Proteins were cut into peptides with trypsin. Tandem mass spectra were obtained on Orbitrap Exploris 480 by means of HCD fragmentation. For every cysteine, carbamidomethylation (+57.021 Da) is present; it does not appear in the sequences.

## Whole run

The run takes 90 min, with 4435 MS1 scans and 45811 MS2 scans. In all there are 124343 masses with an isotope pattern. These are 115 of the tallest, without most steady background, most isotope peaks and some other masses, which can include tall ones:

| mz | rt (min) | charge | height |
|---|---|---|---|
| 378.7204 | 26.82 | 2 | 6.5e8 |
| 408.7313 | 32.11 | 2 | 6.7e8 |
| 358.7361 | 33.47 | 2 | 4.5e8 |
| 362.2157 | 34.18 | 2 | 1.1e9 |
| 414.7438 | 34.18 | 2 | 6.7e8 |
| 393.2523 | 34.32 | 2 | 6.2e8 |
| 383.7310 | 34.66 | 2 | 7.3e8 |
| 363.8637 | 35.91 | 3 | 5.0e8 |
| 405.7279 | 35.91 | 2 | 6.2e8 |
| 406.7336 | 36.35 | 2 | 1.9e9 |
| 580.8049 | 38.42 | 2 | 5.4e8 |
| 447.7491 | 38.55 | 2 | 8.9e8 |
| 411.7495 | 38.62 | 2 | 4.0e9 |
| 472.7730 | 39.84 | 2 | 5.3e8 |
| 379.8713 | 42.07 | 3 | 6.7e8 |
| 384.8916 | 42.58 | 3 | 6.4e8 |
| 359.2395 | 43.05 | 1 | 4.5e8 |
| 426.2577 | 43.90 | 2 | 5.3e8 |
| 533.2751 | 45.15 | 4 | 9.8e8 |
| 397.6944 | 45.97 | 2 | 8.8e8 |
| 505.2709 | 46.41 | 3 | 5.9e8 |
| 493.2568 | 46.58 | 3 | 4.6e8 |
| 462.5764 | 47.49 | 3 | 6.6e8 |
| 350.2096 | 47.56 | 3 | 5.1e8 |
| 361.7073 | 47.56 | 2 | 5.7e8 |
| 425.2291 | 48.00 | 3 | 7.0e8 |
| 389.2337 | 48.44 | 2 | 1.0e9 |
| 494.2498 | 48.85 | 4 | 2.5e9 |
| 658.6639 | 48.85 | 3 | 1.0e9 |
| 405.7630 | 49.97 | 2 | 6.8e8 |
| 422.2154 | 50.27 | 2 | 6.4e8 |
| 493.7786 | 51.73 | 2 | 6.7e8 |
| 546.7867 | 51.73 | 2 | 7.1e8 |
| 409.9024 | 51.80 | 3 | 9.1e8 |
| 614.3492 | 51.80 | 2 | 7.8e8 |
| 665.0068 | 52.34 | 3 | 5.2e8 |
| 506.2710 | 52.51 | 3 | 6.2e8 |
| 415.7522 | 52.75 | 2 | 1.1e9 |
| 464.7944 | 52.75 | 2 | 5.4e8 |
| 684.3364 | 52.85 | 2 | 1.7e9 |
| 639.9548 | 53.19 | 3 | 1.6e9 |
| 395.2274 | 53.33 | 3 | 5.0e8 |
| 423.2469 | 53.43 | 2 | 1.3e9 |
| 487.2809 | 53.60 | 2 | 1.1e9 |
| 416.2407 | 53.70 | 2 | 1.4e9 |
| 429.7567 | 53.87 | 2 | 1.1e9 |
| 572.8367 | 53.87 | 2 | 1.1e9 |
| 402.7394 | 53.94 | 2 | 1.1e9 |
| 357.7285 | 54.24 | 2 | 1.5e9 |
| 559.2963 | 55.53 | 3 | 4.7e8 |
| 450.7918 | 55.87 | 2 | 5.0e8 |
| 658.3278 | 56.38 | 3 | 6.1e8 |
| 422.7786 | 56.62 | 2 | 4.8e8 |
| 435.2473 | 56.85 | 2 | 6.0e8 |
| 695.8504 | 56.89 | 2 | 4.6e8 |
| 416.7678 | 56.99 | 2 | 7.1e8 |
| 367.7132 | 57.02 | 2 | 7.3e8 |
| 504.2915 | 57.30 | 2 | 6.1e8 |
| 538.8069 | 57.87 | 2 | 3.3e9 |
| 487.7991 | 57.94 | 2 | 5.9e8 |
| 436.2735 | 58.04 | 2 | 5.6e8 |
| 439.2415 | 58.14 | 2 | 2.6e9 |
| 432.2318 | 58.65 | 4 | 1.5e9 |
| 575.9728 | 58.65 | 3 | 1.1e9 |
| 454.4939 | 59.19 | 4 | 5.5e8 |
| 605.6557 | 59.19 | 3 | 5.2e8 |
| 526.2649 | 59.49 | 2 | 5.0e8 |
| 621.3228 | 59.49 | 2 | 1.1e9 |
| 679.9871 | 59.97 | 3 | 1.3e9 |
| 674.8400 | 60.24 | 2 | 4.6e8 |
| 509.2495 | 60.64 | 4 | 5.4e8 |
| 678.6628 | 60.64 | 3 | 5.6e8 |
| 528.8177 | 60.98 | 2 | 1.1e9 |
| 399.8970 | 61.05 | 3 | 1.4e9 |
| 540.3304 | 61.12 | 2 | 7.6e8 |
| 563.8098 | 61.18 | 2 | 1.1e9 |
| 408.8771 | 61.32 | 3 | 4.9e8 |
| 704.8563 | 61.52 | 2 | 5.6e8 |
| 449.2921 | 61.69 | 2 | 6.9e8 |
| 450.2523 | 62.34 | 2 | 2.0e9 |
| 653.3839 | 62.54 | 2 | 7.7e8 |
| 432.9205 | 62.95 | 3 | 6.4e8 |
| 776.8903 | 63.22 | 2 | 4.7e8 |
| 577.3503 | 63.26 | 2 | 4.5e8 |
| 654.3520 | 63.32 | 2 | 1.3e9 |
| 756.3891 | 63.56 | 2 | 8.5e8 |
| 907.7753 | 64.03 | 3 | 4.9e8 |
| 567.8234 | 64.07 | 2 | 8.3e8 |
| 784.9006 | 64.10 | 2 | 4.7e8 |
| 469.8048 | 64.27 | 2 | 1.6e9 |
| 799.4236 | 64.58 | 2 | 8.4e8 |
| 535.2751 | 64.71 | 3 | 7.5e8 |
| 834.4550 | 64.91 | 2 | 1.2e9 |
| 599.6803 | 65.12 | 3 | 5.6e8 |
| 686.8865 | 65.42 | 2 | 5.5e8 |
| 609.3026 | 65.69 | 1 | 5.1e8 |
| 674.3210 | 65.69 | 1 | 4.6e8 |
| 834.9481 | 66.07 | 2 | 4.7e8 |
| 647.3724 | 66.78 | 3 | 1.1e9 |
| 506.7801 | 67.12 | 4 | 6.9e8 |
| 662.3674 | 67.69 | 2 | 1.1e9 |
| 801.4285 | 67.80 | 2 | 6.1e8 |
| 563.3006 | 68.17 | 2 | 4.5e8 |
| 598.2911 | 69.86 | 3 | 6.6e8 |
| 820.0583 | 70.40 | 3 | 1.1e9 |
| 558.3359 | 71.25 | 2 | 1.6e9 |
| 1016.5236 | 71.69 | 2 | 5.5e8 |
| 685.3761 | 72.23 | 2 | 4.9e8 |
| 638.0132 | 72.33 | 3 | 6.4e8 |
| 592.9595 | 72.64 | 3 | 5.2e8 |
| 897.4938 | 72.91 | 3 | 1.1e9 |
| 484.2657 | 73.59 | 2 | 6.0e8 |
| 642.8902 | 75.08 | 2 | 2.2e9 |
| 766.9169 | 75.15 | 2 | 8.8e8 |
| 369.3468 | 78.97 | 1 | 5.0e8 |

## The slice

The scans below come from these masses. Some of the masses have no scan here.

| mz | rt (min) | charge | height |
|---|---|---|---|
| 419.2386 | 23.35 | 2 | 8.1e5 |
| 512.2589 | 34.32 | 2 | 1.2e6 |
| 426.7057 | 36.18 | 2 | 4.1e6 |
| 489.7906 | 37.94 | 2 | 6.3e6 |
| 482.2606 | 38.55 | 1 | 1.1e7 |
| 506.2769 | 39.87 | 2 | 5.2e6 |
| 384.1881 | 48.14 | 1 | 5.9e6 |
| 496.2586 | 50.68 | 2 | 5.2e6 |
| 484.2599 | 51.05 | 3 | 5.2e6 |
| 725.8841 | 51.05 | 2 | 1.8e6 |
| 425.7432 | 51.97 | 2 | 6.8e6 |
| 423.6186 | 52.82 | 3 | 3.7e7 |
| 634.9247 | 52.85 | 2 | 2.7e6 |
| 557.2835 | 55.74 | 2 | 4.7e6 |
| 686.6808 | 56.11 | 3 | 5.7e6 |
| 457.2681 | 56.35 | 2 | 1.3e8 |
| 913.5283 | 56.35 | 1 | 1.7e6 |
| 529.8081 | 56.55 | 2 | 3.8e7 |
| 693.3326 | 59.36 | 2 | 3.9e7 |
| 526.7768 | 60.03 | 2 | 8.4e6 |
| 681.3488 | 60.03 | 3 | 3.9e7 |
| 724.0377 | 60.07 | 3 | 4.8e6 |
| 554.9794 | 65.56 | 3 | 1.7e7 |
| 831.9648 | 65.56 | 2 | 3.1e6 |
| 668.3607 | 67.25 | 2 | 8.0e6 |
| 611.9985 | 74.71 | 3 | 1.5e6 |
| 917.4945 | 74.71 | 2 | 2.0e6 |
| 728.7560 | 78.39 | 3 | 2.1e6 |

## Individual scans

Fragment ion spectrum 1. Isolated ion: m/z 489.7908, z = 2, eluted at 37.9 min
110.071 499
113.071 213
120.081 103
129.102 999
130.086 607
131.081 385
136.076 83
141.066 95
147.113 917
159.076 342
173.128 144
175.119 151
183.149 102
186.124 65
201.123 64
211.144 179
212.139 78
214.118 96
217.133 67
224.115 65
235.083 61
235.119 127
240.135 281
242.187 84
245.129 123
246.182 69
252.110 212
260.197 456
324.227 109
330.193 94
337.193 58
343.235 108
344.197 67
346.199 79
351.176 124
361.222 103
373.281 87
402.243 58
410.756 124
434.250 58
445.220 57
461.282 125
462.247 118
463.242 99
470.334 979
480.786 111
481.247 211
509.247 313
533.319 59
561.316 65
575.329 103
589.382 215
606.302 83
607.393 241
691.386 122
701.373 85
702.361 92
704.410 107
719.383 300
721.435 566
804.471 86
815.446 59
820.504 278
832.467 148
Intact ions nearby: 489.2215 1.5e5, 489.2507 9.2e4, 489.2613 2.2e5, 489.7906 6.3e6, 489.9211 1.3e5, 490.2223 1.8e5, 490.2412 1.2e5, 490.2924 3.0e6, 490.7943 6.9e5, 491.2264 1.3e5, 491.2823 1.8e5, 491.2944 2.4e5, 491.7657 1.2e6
Fragment ions:
  147.113 y1
  260.197 y2
  373.281 y3
  470.334 y4
  607.393 y5
  721.435 y6
  361.222 y6(2+)
  820.504 y7
  410.756 y7(2+)
  461.282 y8(2+)
  159.076 b2
  509.247 b5
  606.302 b6
  719.383 b7
  832.467 b8
  129.102 y1-H2O
  130.086 y1-NH3
  242.187 y2-H2O
  704.410 y6-NH3
  402.243 y7-NH3(2+)
  141.066 b2-H2O
  240.135 b3-H2O
  701.373 b7-H2O
  702.361 b7-NH3
  815.446 b8-NH3
  131.081 a2
  691.386 a7
  804.471 a8
  480.786 precursor-H2O(2+)
  173.128 internal TV-CO
  183.149 internal PI-CO
  186.124 internal VN-CO
  201.123 internal TV
  211.144 internal PI
  214.118 internal VN
  224.115 internal NH-CO
  235.119 internal HP
  252.110 internal NH
  324.227 internal PIL
  351.176 internal VNH
  462.247 internal NHPI
  110.071 imm(H)
Sequence: GTVNHPILK [0.99]

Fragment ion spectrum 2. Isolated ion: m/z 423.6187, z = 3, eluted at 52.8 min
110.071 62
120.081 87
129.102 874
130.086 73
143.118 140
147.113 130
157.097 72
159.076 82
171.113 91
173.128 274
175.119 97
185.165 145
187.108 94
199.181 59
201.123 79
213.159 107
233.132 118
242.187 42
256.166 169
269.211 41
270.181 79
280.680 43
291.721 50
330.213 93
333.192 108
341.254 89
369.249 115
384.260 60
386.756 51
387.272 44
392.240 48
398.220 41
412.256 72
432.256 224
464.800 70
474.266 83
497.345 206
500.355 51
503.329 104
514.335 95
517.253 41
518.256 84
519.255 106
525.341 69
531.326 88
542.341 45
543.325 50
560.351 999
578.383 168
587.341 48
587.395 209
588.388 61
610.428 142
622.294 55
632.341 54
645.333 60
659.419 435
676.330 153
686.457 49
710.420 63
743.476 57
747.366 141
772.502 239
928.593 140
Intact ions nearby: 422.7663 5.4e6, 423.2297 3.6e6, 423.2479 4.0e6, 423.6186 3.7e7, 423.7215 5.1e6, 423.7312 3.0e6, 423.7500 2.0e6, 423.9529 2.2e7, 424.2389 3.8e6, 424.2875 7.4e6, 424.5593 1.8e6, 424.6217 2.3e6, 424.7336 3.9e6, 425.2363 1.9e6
Fragment ions:
  147.113 y1
  503.329 y4
  560.351 y5
  280.680 y5(2+)
  659.419 y6
  330.213 y6(2+)
  772.502 y7
  386.756 y7(2+)
  928.593 y9
  464.800 y9(2+)
  514.335 y10(2+)
  578.383 y11(2+)
  242.187 b2
  341.254 b3
  497.345 b5
  610.428 b6
  129.102 y1-H2O
  130.086 y1-NH3
  542.341 y5-H2O
  543.325 y5-NH3
  256.166 internal VGV
  270.181 internal GVL
  369.249 internal VGVL
  384.260 internal KVGV
Sequence: IKVGVLVGSLRK [0.99]

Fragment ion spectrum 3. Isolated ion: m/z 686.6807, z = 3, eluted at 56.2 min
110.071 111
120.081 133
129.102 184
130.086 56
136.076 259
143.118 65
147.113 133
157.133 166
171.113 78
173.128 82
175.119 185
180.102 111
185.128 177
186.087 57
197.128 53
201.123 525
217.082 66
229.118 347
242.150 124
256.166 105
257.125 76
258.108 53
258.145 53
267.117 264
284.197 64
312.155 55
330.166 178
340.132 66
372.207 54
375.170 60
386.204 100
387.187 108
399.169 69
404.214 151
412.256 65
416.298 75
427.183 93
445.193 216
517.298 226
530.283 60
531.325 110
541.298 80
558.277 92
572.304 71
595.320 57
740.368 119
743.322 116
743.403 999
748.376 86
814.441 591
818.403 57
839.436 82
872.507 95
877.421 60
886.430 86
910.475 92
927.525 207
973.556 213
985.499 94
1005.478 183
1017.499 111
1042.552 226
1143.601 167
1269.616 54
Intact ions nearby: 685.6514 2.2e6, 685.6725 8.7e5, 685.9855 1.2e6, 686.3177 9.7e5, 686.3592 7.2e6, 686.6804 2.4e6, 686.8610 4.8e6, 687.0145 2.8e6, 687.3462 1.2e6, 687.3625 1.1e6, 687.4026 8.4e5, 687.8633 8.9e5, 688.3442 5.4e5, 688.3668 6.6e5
Fragment ions:
  175.119 y1
  740.368 y6
  839.436 y7
  910.475 y8
  1269.616 y12
  375.170 b3
  197.128 b2-CH4SO
  110.071 imm(H)
Sequence: LM[+15.9949]NISTIGSSQAVADELHR [0.90]
Further peaks fit a co-eluting peptide: DLTDLAPDDLKR, 2+, precursor 686.36. Ions: b2 229.118, b3 330.166, y3 416.298, b4 445.193, y4 531.325, b5 558.277, y6 743.403, y7 814.441, y8 927.525, y9 1042.552, y10 1143.601

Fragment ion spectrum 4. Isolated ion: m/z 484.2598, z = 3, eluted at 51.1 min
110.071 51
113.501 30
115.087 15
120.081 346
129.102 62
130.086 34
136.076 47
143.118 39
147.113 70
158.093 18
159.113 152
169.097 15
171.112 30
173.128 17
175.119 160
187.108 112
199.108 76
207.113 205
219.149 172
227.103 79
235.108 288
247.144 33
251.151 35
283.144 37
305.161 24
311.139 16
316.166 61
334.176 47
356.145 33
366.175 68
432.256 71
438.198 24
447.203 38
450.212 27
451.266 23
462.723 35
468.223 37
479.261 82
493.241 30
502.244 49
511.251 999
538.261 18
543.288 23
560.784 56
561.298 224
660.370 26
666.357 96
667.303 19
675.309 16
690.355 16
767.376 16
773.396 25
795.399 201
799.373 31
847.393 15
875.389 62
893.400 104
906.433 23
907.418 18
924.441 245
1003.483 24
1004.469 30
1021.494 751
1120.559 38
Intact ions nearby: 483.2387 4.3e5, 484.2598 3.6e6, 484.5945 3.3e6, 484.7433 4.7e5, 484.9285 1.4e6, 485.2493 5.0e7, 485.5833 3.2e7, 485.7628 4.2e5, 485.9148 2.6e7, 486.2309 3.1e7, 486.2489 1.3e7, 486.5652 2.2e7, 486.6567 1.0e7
Fragment ions:
  175.119 y1
  432.256 y4
  561.298 y5
  660.370 y6
  251.151 b2
  366.175 b3
  479.261 b4
  690.355 b6
  158.093 y1-NH3
  543.288 y5-H2O
  773.396 b7-H2O
  451.266 a4
  110.071 imm(H)
Sequence: LHDIPNTVESAVR [0.90]
Further peaks fit a co-eluting peptide: VSFVPEEYRAEK, 3+, precursor 485.25. Ions: y1 147.113, b2 187.108, b3 334.176, y5 666.357, y6 795.399, y7 924.441, y8 1021.494, y9 1120.559

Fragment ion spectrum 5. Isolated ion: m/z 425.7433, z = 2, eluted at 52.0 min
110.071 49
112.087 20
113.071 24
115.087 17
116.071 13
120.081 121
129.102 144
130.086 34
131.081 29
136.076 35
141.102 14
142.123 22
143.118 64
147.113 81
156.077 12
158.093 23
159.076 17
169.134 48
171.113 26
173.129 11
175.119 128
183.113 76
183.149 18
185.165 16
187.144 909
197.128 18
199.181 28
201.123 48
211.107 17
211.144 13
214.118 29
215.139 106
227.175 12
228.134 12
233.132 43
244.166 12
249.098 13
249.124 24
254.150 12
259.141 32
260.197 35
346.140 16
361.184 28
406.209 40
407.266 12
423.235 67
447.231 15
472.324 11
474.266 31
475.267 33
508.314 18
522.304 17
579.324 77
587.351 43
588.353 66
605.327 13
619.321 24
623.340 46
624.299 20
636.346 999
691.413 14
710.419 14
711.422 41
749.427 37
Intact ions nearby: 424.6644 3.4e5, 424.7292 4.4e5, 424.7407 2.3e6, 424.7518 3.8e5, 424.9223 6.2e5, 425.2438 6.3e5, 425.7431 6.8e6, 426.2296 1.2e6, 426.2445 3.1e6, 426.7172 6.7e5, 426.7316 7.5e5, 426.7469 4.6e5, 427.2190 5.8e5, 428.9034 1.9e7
Fragment ions:
  175.119 y1
  423.235 y3
  522.304 y4
  579.324 y5
  636.346 y6
  749.427 y7
  215.139 b2
  158.093 y1-NH3
  259.141 y2-NH3
  406.209 y3-NH3
  619.321 y6-NH3
  197.128 b2-H2O
  254.150 b3-H2O
  187.144 a2
  244.166 a3
  143.118 internal LG-CO
  171.113 internal LG
  214.118 internal GGV
  228.134 internal LGG
  249.124 internal FT
  112.087 imm(R-NH3)
  120.081 imm(F)
Sequence: TLGGVFTR [0.99]

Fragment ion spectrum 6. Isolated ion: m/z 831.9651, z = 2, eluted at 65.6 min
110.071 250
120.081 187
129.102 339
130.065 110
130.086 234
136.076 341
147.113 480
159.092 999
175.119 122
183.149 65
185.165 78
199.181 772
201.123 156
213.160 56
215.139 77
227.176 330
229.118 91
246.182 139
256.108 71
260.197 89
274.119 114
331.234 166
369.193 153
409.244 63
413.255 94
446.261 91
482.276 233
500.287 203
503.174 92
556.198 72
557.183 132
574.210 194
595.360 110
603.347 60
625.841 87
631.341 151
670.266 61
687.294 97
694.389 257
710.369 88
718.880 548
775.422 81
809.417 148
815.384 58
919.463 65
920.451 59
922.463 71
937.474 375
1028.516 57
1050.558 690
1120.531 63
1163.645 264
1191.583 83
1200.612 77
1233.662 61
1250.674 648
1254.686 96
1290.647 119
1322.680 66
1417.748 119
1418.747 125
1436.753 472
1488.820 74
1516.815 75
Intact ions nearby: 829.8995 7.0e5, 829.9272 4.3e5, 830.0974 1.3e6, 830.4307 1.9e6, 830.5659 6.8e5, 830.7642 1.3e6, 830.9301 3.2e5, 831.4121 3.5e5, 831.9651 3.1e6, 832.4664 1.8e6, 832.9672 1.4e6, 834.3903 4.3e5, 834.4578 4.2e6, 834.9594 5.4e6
Fragment ions:
  147.113 y1
  246.182 y2
  409.244 y3
  694.389 y5
  809.417 y6
  937.474 y7
  1050.558 y8
  1163.645 y9
  1250.674 y10
  625.841 y10(2+)
  1436.753 y11
  718.880 y11(2+)
  775.422 y12(2+)
  227.176 b2
  413.255 b3
  500.287 b4
  1254.686 b10
  1417.748 b11
  1516.815 b12
  129.102 y1-H2O
  130.086 y1-NH3
  919.463 y7-H2O
  920.451 y7-NH3
  1418.747 y11-H2O
  710.369 y11-NH3(2+)
  482.276 b4-H2O
  595.360 b5-H2O
  199.181 a2
  1488.820 a12
  201.123 internal SI
  256.108 internal WS-H2O
  274.119 internal WS
  136.076 imm(Y)
  159.092 imm(W)
Sequence: LIWSILQDREYVK [0.99]

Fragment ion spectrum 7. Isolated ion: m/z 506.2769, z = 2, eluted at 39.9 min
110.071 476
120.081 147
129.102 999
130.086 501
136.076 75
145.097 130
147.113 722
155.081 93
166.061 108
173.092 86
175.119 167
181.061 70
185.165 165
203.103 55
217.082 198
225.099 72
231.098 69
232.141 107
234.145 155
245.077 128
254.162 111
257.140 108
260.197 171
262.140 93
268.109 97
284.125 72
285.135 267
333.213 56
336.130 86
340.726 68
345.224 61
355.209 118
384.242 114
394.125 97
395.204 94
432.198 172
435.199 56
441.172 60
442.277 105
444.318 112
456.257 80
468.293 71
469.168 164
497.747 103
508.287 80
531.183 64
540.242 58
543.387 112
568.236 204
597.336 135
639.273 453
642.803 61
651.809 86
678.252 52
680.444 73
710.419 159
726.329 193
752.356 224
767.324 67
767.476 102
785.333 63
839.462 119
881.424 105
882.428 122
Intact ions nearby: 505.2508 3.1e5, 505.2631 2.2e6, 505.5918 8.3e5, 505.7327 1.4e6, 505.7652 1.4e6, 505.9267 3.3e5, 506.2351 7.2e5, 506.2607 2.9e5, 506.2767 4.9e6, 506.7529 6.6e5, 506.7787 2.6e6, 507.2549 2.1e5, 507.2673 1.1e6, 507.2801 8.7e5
Fragment ions:
  147.113 y1
  260.197 y2
  444.318 y4
  543.387 y5
  680.444 y6
  340.726 y6(2+)
  767.476 y7
  384.242 y7(2+)
  245.077 b2
  469.168 b4
  568.236 b5
  639.273 b6
  752.356 b7
  129.102 y1-H2O
  130.086 y1-NH3
  217.082 a2
  441.172 a4
  540.242 a5
  395.204 internal SHVA
  110.071 imm(H)
Sequence: DESHVAILK [0.99]

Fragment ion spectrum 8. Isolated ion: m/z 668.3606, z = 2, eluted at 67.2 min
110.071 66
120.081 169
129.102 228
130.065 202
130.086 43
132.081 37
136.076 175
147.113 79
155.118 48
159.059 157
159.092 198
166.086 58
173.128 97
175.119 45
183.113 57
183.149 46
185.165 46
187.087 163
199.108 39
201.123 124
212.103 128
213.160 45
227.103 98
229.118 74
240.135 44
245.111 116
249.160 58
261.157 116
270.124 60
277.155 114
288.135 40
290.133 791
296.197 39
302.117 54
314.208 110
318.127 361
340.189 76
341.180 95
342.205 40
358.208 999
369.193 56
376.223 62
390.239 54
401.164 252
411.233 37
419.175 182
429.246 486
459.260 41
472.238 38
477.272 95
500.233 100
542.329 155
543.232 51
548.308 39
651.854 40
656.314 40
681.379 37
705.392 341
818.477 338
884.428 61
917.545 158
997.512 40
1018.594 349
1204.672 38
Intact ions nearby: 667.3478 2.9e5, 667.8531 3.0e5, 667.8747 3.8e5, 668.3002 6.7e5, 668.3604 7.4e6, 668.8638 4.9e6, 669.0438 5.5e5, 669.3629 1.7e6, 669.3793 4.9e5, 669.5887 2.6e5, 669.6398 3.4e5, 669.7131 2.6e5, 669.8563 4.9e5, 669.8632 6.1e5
Fragment ions:
  147.113 y1
  261.157 y2
  358.208 y3
  429.246 y4
  542.329 y5
  705.392 y6
  818.477 y7
  917.545 y8
  1018.594 y9
  1204.672 y10
  318.127 b2
  419.175 b3
  129.102 y1-H2O
  130.086 y1-NH3
  341.180 y3-NH3
  411.233 y4-H2O
  401.164 b3-H2O
  500.233 b4-H2O
  290.133 a2
  173.128 internal TV-CO
  183.113 internal TV-H2O
  185.165 internal VI-CO
  201.123 internal TV
  212.103 internal PN
  213.160 internal VI
  249.160 internal IY-CO
  270.124 internal WT-H2O
  277.155 internal IY
  288.135 internal WT
  296.197 internal TVI-H2O
  314.208 internal TVI
  376.223 internal VIY
  390.239 internal IYI
  477.272 internal TVIY
  136.076 imm(Y)
  159.092 imm(W)
Sequence: MWTVIYIAPNK [0.99]

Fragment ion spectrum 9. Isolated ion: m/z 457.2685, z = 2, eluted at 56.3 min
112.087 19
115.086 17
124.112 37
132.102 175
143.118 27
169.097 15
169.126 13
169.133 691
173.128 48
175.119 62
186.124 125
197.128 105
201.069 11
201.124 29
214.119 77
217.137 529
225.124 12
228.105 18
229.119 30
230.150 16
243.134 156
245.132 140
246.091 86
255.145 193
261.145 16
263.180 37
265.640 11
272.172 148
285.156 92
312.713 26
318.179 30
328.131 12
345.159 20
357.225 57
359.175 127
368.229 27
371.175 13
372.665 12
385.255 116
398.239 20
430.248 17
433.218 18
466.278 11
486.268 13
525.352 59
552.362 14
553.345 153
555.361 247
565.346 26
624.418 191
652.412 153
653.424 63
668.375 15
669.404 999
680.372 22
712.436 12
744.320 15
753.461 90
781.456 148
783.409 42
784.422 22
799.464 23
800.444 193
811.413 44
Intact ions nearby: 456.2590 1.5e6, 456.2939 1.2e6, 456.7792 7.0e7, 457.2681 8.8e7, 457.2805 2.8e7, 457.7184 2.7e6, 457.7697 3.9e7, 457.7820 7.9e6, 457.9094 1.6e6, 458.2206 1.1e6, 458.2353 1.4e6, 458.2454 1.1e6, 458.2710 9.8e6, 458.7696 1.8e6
Fragment ions:
  175.119 y1
  272.172 y2
  385.255 y3
  555.361 y5
  669.404 y6
  800.444 y7
  245.132 b2
  359.175 b3
  255.145 y2-NH3
  368.229 y3-NH3
  217.137 a2
  186.124 internal NV-CO
  214.119 internal NV
  246.091 internal MN
  285.156 internal NVA
  345.159 internal MNV
  398.239 internal NVAL
  112.087 imm(R-NH3)
Sequence: LMNVALPR [0.99]

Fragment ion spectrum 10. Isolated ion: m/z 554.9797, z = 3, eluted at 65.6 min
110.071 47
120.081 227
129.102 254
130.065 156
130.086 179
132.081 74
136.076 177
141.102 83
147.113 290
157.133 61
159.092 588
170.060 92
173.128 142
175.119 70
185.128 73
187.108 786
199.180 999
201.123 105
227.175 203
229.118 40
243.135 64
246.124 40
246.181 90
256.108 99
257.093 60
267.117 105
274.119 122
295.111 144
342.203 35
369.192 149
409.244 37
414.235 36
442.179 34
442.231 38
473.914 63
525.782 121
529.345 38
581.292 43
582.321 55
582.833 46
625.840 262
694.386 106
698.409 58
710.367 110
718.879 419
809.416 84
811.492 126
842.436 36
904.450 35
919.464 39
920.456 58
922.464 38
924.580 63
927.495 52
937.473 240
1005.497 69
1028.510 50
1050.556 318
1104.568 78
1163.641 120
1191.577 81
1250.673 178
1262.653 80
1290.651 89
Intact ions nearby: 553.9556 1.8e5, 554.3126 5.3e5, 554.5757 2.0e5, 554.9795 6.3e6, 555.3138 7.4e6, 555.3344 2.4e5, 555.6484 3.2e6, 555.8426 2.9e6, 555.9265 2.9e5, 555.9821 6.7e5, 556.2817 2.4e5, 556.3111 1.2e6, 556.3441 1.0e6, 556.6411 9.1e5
The same neutral mass as scan 6, at another charge and at about the same time. The peaks in common include scan 6's y5, y6, y7, y8, y9, y10, y10(2+) and y11(2+).
Fragment ions:
  147.113 y1
  246.181 y2
  409.244 y3
  694.386 y5
  809.416 y6
  937.473 y7
  1050.556 y8
  525.782 y8(2+)
  1163.641 y9
  582.321 y9(2+)
  1250.673 y10
  625.840 y10(2+)
  718.879 y11(2+)
  227.175 b2
  129.102 y1-H2O
  130.086 y1-NH3
  919.464 y7-H2O
  710.367 y11-NH3(2+)
  199.180 a2
  173.128 internal SI-CO
  201.123 internal SI
  246.124 internal WS-CO
  256.108 internal WS-H2O
  274.119 internal WS
  136.076 imm(Y)
  159.092 imm(W)
Sequence: LIWSILQDREYVK [0.99]

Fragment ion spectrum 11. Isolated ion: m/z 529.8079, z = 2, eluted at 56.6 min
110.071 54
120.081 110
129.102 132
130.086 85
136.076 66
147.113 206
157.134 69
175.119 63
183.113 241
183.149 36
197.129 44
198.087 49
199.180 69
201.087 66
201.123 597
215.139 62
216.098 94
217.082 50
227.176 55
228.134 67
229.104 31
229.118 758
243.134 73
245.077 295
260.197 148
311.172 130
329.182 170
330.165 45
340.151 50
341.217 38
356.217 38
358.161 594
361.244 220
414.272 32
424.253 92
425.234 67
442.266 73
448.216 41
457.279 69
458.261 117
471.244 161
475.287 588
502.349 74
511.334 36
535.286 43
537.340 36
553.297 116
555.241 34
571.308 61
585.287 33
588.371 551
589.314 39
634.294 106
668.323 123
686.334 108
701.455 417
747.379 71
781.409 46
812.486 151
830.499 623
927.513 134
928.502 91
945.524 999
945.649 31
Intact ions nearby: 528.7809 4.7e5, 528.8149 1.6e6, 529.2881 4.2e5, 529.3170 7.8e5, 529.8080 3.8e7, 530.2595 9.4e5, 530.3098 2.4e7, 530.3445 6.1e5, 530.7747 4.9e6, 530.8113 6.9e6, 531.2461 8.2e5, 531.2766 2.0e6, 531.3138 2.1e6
Fragment ions:
  147.113 y1
  260.197 y2
  361.244 y3
  475.287 y4
  588.371 y5
  701.455 y6
  830.499 y7
  945.524 y8
  229.118 b2
  358.161 b3
  471.244 b4
  129.102 y1-H2O
  130.086 y1-NH3
  457.279 y4-H2O
  458.261 y4-NH3
  812.486 y7-H2O
  927.513 y8-H2O
  928.502 y8-NH3
  340.151 b3-H2O
  781.409 b7-H2O
  201.123 a2
  330.165 a3
  197.129 internal TI-H2O
  198.087 internal NT-H2O
  199.180 internal LI-CO
  215.139 internal TI
  216.098 internal NT
  217.082 internal DE-CO
  227.176 internal LI
  228.134 internal IN
  243.134 internal EL
  245.077 internal DE
  311.172 internal INT-H2O
  329.182 internal INT
  341.217 internal LIN
  356.217 internal ELI
  442.266 internal LINT
Sequence: IDELINTIK [0.99]

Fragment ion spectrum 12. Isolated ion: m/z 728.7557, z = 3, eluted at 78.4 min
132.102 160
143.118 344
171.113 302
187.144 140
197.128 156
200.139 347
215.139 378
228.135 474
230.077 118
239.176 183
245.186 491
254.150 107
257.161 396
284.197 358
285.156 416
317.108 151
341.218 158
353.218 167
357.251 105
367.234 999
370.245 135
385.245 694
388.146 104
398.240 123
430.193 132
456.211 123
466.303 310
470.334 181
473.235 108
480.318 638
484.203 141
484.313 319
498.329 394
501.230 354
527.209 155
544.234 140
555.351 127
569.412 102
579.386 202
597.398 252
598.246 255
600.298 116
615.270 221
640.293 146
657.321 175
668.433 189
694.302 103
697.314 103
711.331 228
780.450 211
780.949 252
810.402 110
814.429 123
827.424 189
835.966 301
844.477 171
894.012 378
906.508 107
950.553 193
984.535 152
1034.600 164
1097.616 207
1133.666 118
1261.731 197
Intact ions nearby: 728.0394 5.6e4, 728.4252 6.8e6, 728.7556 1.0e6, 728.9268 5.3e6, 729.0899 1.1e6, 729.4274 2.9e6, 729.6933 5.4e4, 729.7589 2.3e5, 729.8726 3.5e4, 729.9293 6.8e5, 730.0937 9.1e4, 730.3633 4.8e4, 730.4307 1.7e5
Fragment ions:
  906.508 y7
  1034.600 y8
  1133.666 y9
  1261.731 y11
  780.450 y14(2+)
  844.477 y15(2+)
  894.012 y16(2+)
  950.553 y17(2+)
  285.156 b4
  398.240 b5
  835.966 y15-NH3(2+)
  257.161 a4
  370.245 a5
  780.949 y14(2+)+i
Sequence: GGGIIVQGLQGAVKELFQLTR [0.90]

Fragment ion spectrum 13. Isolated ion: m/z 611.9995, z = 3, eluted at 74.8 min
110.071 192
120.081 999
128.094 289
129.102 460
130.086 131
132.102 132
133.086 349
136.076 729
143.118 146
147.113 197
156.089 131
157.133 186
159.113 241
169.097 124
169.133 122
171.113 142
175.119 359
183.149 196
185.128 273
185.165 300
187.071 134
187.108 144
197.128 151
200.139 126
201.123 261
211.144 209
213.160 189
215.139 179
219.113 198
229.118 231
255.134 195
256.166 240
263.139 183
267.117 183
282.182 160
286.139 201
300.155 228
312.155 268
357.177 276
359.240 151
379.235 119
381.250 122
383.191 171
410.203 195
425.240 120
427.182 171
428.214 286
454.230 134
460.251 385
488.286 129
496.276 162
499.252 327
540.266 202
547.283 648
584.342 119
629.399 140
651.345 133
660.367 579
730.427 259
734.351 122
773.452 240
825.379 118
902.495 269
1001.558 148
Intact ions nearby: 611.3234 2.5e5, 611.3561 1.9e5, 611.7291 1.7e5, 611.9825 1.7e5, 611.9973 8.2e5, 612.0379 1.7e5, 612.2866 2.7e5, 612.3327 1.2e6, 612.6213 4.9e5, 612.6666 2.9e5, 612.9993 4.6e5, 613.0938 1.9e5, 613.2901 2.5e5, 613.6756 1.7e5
Fragment ions:
  175.119 y1
  460.251 y4
  547.283 y5
  660.367 y6
  773.452 y7
  902.495 y8
  1001.558 y9
  734.351 b7
  267.117 a2
  282.182 internal PAL
  286.139 internal PST
  381.250 internal PALV
  136.076 imm(Y)
Sequence: YMGTPALVVEILSPSTR [0.99]

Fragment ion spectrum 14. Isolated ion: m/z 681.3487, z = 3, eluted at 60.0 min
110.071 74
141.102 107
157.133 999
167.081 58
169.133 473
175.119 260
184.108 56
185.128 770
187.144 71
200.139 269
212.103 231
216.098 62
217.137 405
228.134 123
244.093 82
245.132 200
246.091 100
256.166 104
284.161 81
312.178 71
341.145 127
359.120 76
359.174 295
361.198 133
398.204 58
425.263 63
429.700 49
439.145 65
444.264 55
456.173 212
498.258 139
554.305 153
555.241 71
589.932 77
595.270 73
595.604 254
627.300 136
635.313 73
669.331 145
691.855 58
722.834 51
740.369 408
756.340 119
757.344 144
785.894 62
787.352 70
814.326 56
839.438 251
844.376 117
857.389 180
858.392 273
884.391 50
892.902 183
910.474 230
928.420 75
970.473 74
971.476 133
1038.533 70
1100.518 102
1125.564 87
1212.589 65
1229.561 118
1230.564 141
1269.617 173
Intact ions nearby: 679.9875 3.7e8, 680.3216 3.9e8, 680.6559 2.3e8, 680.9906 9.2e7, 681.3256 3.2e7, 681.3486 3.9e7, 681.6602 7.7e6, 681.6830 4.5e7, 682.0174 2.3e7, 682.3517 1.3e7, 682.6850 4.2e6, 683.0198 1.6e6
Relative to scan 3, this peptide measures about 16.00 Da lighter. Shared peaks include that scan's y1, y6, y7, y8 and y12. Moved by the same mass: that scan's b3 to 359.174.
Fragment ions:
  175.119 y1
  312.178 y2
  425.263 y3
  554.305 y4
  669.331 y5
  740.369 y6
  839.438 y7
  910.474 y8
  1038.533 y9
  1125.564 y10
  1212.589 y11
  1269.617 y12
  635.313 y12(2+)
  691.855 y13(2+)
  785.894 y15(2+)
  245.132 b2
  359.174 b3
  217.137 a2
  110.071 imm(H)
Sequence: LMNISTIGSSQAVADELHR [0.99]
Further peaks fit a co-eluting peptide: ALAPNEDVEELTEEHWR, 3+, precursor 679.99. Ions: b2 185.128, b3 256.166, y2 361.198, y3 498.258, y4 627.300, y5 756.340, y6 857.389, y7 970.473

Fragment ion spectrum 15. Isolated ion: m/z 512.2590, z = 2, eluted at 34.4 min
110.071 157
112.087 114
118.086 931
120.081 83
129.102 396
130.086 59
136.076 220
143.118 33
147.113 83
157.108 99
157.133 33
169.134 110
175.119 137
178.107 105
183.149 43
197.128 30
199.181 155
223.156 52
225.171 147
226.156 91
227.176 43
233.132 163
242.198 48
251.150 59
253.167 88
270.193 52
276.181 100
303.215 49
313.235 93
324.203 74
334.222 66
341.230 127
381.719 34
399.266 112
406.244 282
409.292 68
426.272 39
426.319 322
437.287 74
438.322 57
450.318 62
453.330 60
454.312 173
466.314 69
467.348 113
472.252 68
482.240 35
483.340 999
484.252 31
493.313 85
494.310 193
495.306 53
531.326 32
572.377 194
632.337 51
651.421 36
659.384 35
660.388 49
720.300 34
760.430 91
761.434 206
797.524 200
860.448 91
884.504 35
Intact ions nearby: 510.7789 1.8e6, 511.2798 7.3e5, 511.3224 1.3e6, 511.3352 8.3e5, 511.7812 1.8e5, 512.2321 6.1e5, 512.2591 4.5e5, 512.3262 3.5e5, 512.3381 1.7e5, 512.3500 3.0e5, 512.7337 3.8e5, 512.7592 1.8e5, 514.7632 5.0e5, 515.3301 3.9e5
Fragment ions:
  147.113 y1
  860.448 y7
  129.102 y1-H2O
  130.086 y1-NH3
  112.087 imm(R-NH3)
  136.076 imm(Y)
Sequence: YGEEIREK [0.35]

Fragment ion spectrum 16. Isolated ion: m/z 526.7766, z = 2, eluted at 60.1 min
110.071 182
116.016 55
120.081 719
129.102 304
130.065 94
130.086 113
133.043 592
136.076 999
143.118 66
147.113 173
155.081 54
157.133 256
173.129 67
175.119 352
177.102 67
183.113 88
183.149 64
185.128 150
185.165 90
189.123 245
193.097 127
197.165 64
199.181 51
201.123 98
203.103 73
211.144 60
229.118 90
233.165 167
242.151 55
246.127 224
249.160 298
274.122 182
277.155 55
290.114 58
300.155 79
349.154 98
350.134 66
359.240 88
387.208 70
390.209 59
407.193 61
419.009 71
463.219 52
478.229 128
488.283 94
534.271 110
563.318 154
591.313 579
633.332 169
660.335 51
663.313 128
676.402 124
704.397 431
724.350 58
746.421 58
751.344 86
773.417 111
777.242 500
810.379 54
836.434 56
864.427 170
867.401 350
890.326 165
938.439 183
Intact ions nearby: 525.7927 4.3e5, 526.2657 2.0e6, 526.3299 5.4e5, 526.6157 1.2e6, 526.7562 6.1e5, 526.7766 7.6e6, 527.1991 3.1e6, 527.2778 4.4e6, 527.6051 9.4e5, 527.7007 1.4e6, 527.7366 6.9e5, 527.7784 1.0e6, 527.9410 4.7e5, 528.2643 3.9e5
Fragment ions:
  189.123 y2
  349.154 y3
  407.193 b3
  478.229 b4
  591.313 b5
  704.397 b6
  864.427 b7
  563.318 a5
  676.402 a6
  836.434 a7
  300.155 internal DAI
  350.134 internal YDA
  387.208 internal IIC
  463.219 internal YDAI
  133.043 imm(C(cam))
  136.076 imm(Y)
Sequence: KYDAIICLG [0.98]

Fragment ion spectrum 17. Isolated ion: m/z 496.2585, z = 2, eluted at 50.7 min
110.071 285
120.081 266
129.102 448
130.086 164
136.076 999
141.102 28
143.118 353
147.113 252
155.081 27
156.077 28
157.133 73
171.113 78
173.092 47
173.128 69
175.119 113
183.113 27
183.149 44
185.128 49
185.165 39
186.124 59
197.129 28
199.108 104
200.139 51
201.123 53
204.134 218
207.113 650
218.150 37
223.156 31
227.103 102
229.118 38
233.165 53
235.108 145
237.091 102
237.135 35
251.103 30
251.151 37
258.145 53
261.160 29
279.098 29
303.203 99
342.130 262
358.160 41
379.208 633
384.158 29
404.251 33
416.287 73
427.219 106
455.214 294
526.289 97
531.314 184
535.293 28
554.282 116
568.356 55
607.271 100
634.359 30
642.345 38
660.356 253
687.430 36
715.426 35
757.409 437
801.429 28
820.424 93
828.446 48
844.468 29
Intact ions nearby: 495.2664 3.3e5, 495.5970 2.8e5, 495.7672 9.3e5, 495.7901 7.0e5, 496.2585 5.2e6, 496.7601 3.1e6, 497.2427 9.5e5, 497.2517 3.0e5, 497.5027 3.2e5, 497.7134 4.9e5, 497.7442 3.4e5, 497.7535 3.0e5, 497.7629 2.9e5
Fragment ions:
  147.113 y1
  204.134 y2
  303.203 y3
  416.287 y4
  531.314 y5
  660.356 y6
  757.409 y7
  379.208 y7(2+)
  828.446 y8
  235.108 b2
  129.102 y1-H2O
  130.086 y1-NH3
  186.124 y2-H2O
  642.345 y6-H2O
  207.113 a2
  199.108 internal PE-CO
  201.123 internal DL-CO
  227.103 internal PE
  229.118 internal DL
  342.130 internal PED
  358.160 internal EDL
  455.214 internal PEDL
  554.282 internal PEDLV
  136.076 imm(Y)
Sequence: YAPEDLVGK [0.99]

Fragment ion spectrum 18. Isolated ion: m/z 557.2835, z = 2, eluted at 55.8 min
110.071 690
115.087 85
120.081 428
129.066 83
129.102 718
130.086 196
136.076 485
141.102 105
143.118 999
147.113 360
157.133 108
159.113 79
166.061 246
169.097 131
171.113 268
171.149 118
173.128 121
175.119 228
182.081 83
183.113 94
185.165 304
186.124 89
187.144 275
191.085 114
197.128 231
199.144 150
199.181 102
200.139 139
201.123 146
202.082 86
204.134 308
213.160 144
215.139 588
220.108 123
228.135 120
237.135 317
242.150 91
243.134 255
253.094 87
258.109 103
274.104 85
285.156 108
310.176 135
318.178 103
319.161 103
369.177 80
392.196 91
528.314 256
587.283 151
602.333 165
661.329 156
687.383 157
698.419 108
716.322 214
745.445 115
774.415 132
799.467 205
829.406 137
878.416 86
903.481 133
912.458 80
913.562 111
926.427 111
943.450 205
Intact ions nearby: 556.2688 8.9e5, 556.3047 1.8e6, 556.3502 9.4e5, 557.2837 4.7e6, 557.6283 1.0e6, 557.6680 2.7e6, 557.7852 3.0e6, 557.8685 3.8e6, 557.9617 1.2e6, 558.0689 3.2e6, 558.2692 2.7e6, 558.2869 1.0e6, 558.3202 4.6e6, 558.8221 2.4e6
Fragment ions:
  147.113 y1
  310.176 y2
  587.283 y4
  716.322 y5
  829.406 y6
  943.450 y7
  171.113 b2
  285.156 b3
  129.102 y1-H2O
  130.086 y1-NH3
  926.427 y7-NH3
  143.118 a2
  136.076 imm(Y)
Sequence: GLNLENYYK [0.99]

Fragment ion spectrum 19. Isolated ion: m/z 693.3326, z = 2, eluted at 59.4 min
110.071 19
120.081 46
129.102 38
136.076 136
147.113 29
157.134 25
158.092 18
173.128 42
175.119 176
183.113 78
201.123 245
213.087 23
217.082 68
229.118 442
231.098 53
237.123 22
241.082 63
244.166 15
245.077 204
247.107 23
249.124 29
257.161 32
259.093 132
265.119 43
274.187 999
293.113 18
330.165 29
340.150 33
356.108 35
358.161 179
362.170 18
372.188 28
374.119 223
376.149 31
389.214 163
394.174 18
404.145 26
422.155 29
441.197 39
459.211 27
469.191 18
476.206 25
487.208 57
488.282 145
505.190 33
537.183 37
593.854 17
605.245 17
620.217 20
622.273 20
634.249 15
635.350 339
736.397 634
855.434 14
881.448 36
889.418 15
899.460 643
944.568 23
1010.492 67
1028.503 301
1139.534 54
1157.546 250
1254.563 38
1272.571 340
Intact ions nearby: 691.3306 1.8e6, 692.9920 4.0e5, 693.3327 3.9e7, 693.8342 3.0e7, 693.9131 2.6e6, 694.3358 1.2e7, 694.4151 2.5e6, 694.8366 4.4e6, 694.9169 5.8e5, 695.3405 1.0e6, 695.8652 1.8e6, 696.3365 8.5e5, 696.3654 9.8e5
Fragment ions:
  175.119 y1
  274.187 y2
  389.214 y3
  488.282 y4
  635.350 y5
  736.397 y6
  899.460 y7
  1028.503 y8
  1157.546 y9
  1272.571 y10
  229.118 b2
  358.161 b3
  487.208 b4
  158.092 y1-NH3
  257.161 y2-NH3
  372.188 y3-NH3
  881.448 y7-H2O
  1010.492 y8-H2O
  1139.534 y9-H2O
  1254.563 y10-H2O
  340.150 b3-H2O
  469.191 b4-H2O
  201.123 a2
  330.165 a3
  459.211 a4
  217.082 internal DE-CO
  231.098 internal EE-CO
  237.123 internal YT-CO
  241.082 internal EE-H2O
  245.077 internal DE
  247.107 internal YT-H2O
  249.124 internal TF
  259.093 internal EE
  265.119 internal YT
  293.113 internal EY
  356.108 internal DEE-H2O
  362.170 internal FVD
  374.119 internal DEE
  404.145 internal EEY-H2O
  422.155 internal EEY
  537.183 internal DEEY
  120.081 imm(F)
  136.076 imm(Y)
Sequence: IDEEYTFVDVR [0.99]

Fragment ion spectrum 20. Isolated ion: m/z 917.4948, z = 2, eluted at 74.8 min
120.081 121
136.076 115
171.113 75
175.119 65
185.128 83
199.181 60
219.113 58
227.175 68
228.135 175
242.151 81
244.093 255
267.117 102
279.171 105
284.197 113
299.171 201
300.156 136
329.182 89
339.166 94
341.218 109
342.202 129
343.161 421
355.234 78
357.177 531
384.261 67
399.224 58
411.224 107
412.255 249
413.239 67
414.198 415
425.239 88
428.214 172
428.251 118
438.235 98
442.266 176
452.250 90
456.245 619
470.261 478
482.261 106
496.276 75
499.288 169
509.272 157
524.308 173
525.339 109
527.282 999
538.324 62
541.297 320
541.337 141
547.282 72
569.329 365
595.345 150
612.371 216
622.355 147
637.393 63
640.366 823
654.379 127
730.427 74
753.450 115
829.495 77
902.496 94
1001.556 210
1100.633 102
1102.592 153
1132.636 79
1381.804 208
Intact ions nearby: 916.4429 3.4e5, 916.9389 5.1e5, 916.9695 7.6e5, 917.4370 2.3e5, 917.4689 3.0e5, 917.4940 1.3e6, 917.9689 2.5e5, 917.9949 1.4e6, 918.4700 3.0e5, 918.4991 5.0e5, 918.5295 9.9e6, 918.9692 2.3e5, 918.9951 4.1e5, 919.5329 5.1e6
The same neutral mass as scan 13, in a different charge state and at about the same time. Shared peaks include scan 13's y1, y5, y8 and y9.
Fragment ions:
  175.119 y1
  547.282 y5
  902.496 y8
  1001.556 y9
  1100.633 y10
  1381.804 y13
  267.117 a2
  136.076 imm(Y)
Sequence: YMGTPALVVEILSPSTR [0.90]

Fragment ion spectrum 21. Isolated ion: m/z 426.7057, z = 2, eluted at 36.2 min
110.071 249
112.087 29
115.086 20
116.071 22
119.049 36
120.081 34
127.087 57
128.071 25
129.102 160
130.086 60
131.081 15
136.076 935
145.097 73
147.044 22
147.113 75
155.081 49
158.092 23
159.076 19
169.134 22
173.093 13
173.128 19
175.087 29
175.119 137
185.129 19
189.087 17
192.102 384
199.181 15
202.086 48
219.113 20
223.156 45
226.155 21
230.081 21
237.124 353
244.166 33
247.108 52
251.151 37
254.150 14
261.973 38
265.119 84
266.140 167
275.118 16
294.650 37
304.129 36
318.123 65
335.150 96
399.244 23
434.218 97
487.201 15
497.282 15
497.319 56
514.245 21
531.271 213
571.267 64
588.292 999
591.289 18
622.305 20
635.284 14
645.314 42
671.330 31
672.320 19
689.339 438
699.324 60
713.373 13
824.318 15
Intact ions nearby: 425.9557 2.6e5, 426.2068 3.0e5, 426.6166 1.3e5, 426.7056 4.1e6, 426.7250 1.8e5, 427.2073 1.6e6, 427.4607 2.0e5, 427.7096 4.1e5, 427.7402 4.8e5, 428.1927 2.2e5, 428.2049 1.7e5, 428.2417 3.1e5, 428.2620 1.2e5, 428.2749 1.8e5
Fragment ions:
  175.119 y1
  335.150 y2
  434.218 y3
  531.271 y4
  266.140 y4(2+)
  588.292 y5
  294.650 y5(2+)
  689.339 y6
  265.119 b2
  158.092 y1-NH3
  318.123 y2-NH3
  514.245 y4-NH3
  571.267 y5-NH3
  671.330 y6-H2O
  672.320 y6-NH3
  247.108 b2-H2O
  304.129 b3-H2O
  237.124 a2
  127.087 internal GP-CO
  131.081 internal TG-CO
  155.081 internal GP
  159.076 internal TG
  254.150 internal GPV
  112.087 imm(R-NH3)
  136.076 imm(Y)
Sequence: YTGPVCR [0.99]

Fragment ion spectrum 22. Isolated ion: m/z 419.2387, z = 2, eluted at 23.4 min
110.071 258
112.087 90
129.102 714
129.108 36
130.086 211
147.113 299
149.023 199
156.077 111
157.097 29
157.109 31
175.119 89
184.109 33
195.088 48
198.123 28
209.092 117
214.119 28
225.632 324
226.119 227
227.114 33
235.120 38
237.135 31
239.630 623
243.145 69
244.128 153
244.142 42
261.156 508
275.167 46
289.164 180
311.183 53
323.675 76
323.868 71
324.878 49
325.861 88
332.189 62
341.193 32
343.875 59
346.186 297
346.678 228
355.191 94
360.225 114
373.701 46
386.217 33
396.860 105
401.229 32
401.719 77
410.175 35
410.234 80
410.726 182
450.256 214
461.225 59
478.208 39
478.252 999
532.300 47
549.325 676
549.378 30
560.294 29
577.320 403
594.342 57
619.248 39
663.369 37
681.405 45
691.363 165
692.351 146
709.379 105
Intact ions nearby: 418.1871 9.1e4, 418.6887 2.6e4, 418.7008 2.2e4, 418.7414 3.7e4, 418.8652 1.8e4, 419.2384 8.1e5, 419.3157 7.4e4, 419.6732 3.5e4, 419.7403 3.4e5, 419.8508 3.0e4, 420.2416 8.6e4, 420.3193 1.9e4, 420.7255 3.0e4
Fragment ions:
  147.113 y1
  261.156 y2
  360.225 y3
  594.342 y5
  244.142 b2
  341.193 b3
  478.252 b4
  239.630 b4(2+)
  577.320 b5
  289.164 b5(2+)
  691.363 b6
  346.186 b6(2+)
  129.102 y1-H2O
  130.086 y1-NH3
  243.145 y2-H2O
  244.128 y2-NH3
  227.114 b2-NH3
  461.225 b4-NH3
  560.294 b5-NH3
  450.256 a4
  549.325 a5
  663.369 a6
  410.234 precursor-H2O(2+)
  410.726 precursor-NH3(2+)
  214.119 internal VN
  235.120 internal PH
  237.135 internal HV
  110.071 imm(H)
  112.087 imm(R-NH3)
Sequence: RSPHVNK [0.95]

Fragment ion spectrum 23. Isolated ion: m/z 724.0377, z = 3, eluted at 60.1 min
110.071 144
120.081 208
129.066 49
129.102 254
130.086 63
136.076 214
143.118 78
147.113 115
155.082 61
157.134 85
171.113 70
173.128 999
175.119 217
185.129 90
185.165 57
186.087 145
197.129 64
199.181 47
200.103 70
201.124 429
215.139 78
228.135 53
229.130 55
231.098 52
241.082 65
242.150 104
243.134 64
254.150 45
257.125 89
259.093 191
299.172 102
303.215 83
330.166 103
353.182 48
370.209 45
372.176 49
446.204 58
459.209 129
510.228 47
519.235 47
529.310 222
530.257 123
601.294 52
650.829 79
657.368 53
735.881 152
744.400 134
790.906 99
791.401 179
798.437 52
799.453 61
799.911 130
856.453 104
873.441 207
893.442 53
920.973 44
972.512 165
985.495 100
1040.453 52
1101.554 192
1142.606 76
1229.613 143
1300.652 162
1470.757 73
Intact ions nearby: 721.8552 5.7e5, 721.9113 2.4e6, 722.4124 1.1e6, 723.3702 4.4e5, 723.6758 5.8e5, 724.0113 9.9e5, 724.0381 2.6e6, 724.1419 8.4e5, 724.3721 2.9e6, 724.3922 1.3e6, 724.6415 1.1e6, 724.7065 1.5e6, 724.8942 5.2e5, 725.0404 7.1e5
Fragment ions:
  175.119 y1
  303.215 y2
  529.310 y4
  657.368 y5
  744.400 y6
  873.441 y7
  972.512 y8
  1101.554 y9
  1229.613 y10
  1300.652 y11
  650.829 y11(2+)
  1470.757 y13
  735.881 y13(2+)
  799.911 y14(2+)
  856.453 y15(2+)
  920.973 y16(2+)
  985.495 y17(2+)
  201.124 b2
  330.166 b3
  459.209 b4
  790.906 y14-H2O(2+)
  791.401 y14-NH3(2+)
  173.128 a2
  143.118 internal GL-CO
  157.134 internal LA-CO
  171.113 internal GL
  185.129 internal LA
  186.087 internal QG
  200.103 internal AQ
  215.139 internal IE-CO
  231.098 internal EE-CO
  241.082 internal EE-H2O
  242.150 internal IQ
  243.134 internal IE
  259.093 internal EE
  299.172 internal IQG
  370.209 internal QGLA
  372.176 internal IEE
Sequence: SIEEIQGLAQEVESQPEKR [0.99]

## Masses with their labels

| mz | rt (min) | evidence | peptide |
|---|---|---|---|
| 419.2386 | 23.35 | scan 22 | RSPHVNK |
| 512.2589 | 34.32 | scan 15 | YGEEIREK (only a guess) |
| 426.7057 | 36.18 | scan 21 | YTGPVCR |
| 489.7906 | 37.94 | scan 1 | GTVNHPILK |
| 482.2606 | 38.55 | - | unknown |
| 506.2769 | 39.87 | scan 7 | DESHVAILK |
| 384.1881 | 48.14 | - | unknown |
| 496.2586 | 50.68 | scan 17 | YAPEDLVGK |
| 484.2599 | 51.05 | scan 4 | LHDIPNTVESAVR |
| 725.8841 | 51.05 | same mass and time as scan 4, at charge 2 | LHDIPNTVESAVR |
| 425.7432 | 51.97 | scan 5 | TLGGVFTR |
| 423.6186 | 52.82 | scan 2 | IKVGVLVGSLRK |
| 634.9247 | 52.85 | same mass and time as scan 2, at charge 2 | IKVGVLVGSLRK |
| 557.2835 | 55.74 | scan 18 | GLNLENYYK |
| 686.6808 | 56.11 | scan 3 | LM[+15.9949]NISTIGSSQAVADELHR |
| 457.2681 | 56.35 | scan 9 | LMNVALPR |
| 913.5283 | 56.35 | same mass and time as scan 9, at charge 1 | LMNVALPR |
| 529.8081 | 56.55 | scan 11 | IDELINTIK |
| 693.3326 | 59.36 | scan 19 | IDEEYTFVDVR |
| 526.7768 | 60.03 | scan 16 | KYDAIICLG |
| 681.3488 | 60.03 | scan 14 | LMNISTIGSSQAVADELHR |
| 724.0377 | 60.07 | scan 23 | SIEEIQGLAQEVESQPEKR |
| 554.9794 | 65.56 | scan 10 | LIWSILQDREYVK |
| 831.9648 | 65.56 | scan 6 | LIWSILQDREYVK |
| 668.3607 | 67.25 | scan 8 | MWTVIYIAPNK |
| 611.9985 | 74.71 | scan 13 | YMGTPALVVEILSPSTR |
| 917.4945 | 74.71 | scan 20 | YMGTPALVVEILSPSTR |
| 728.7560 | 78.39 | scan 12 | GGGIIVQGLQGAVKELFQLTR |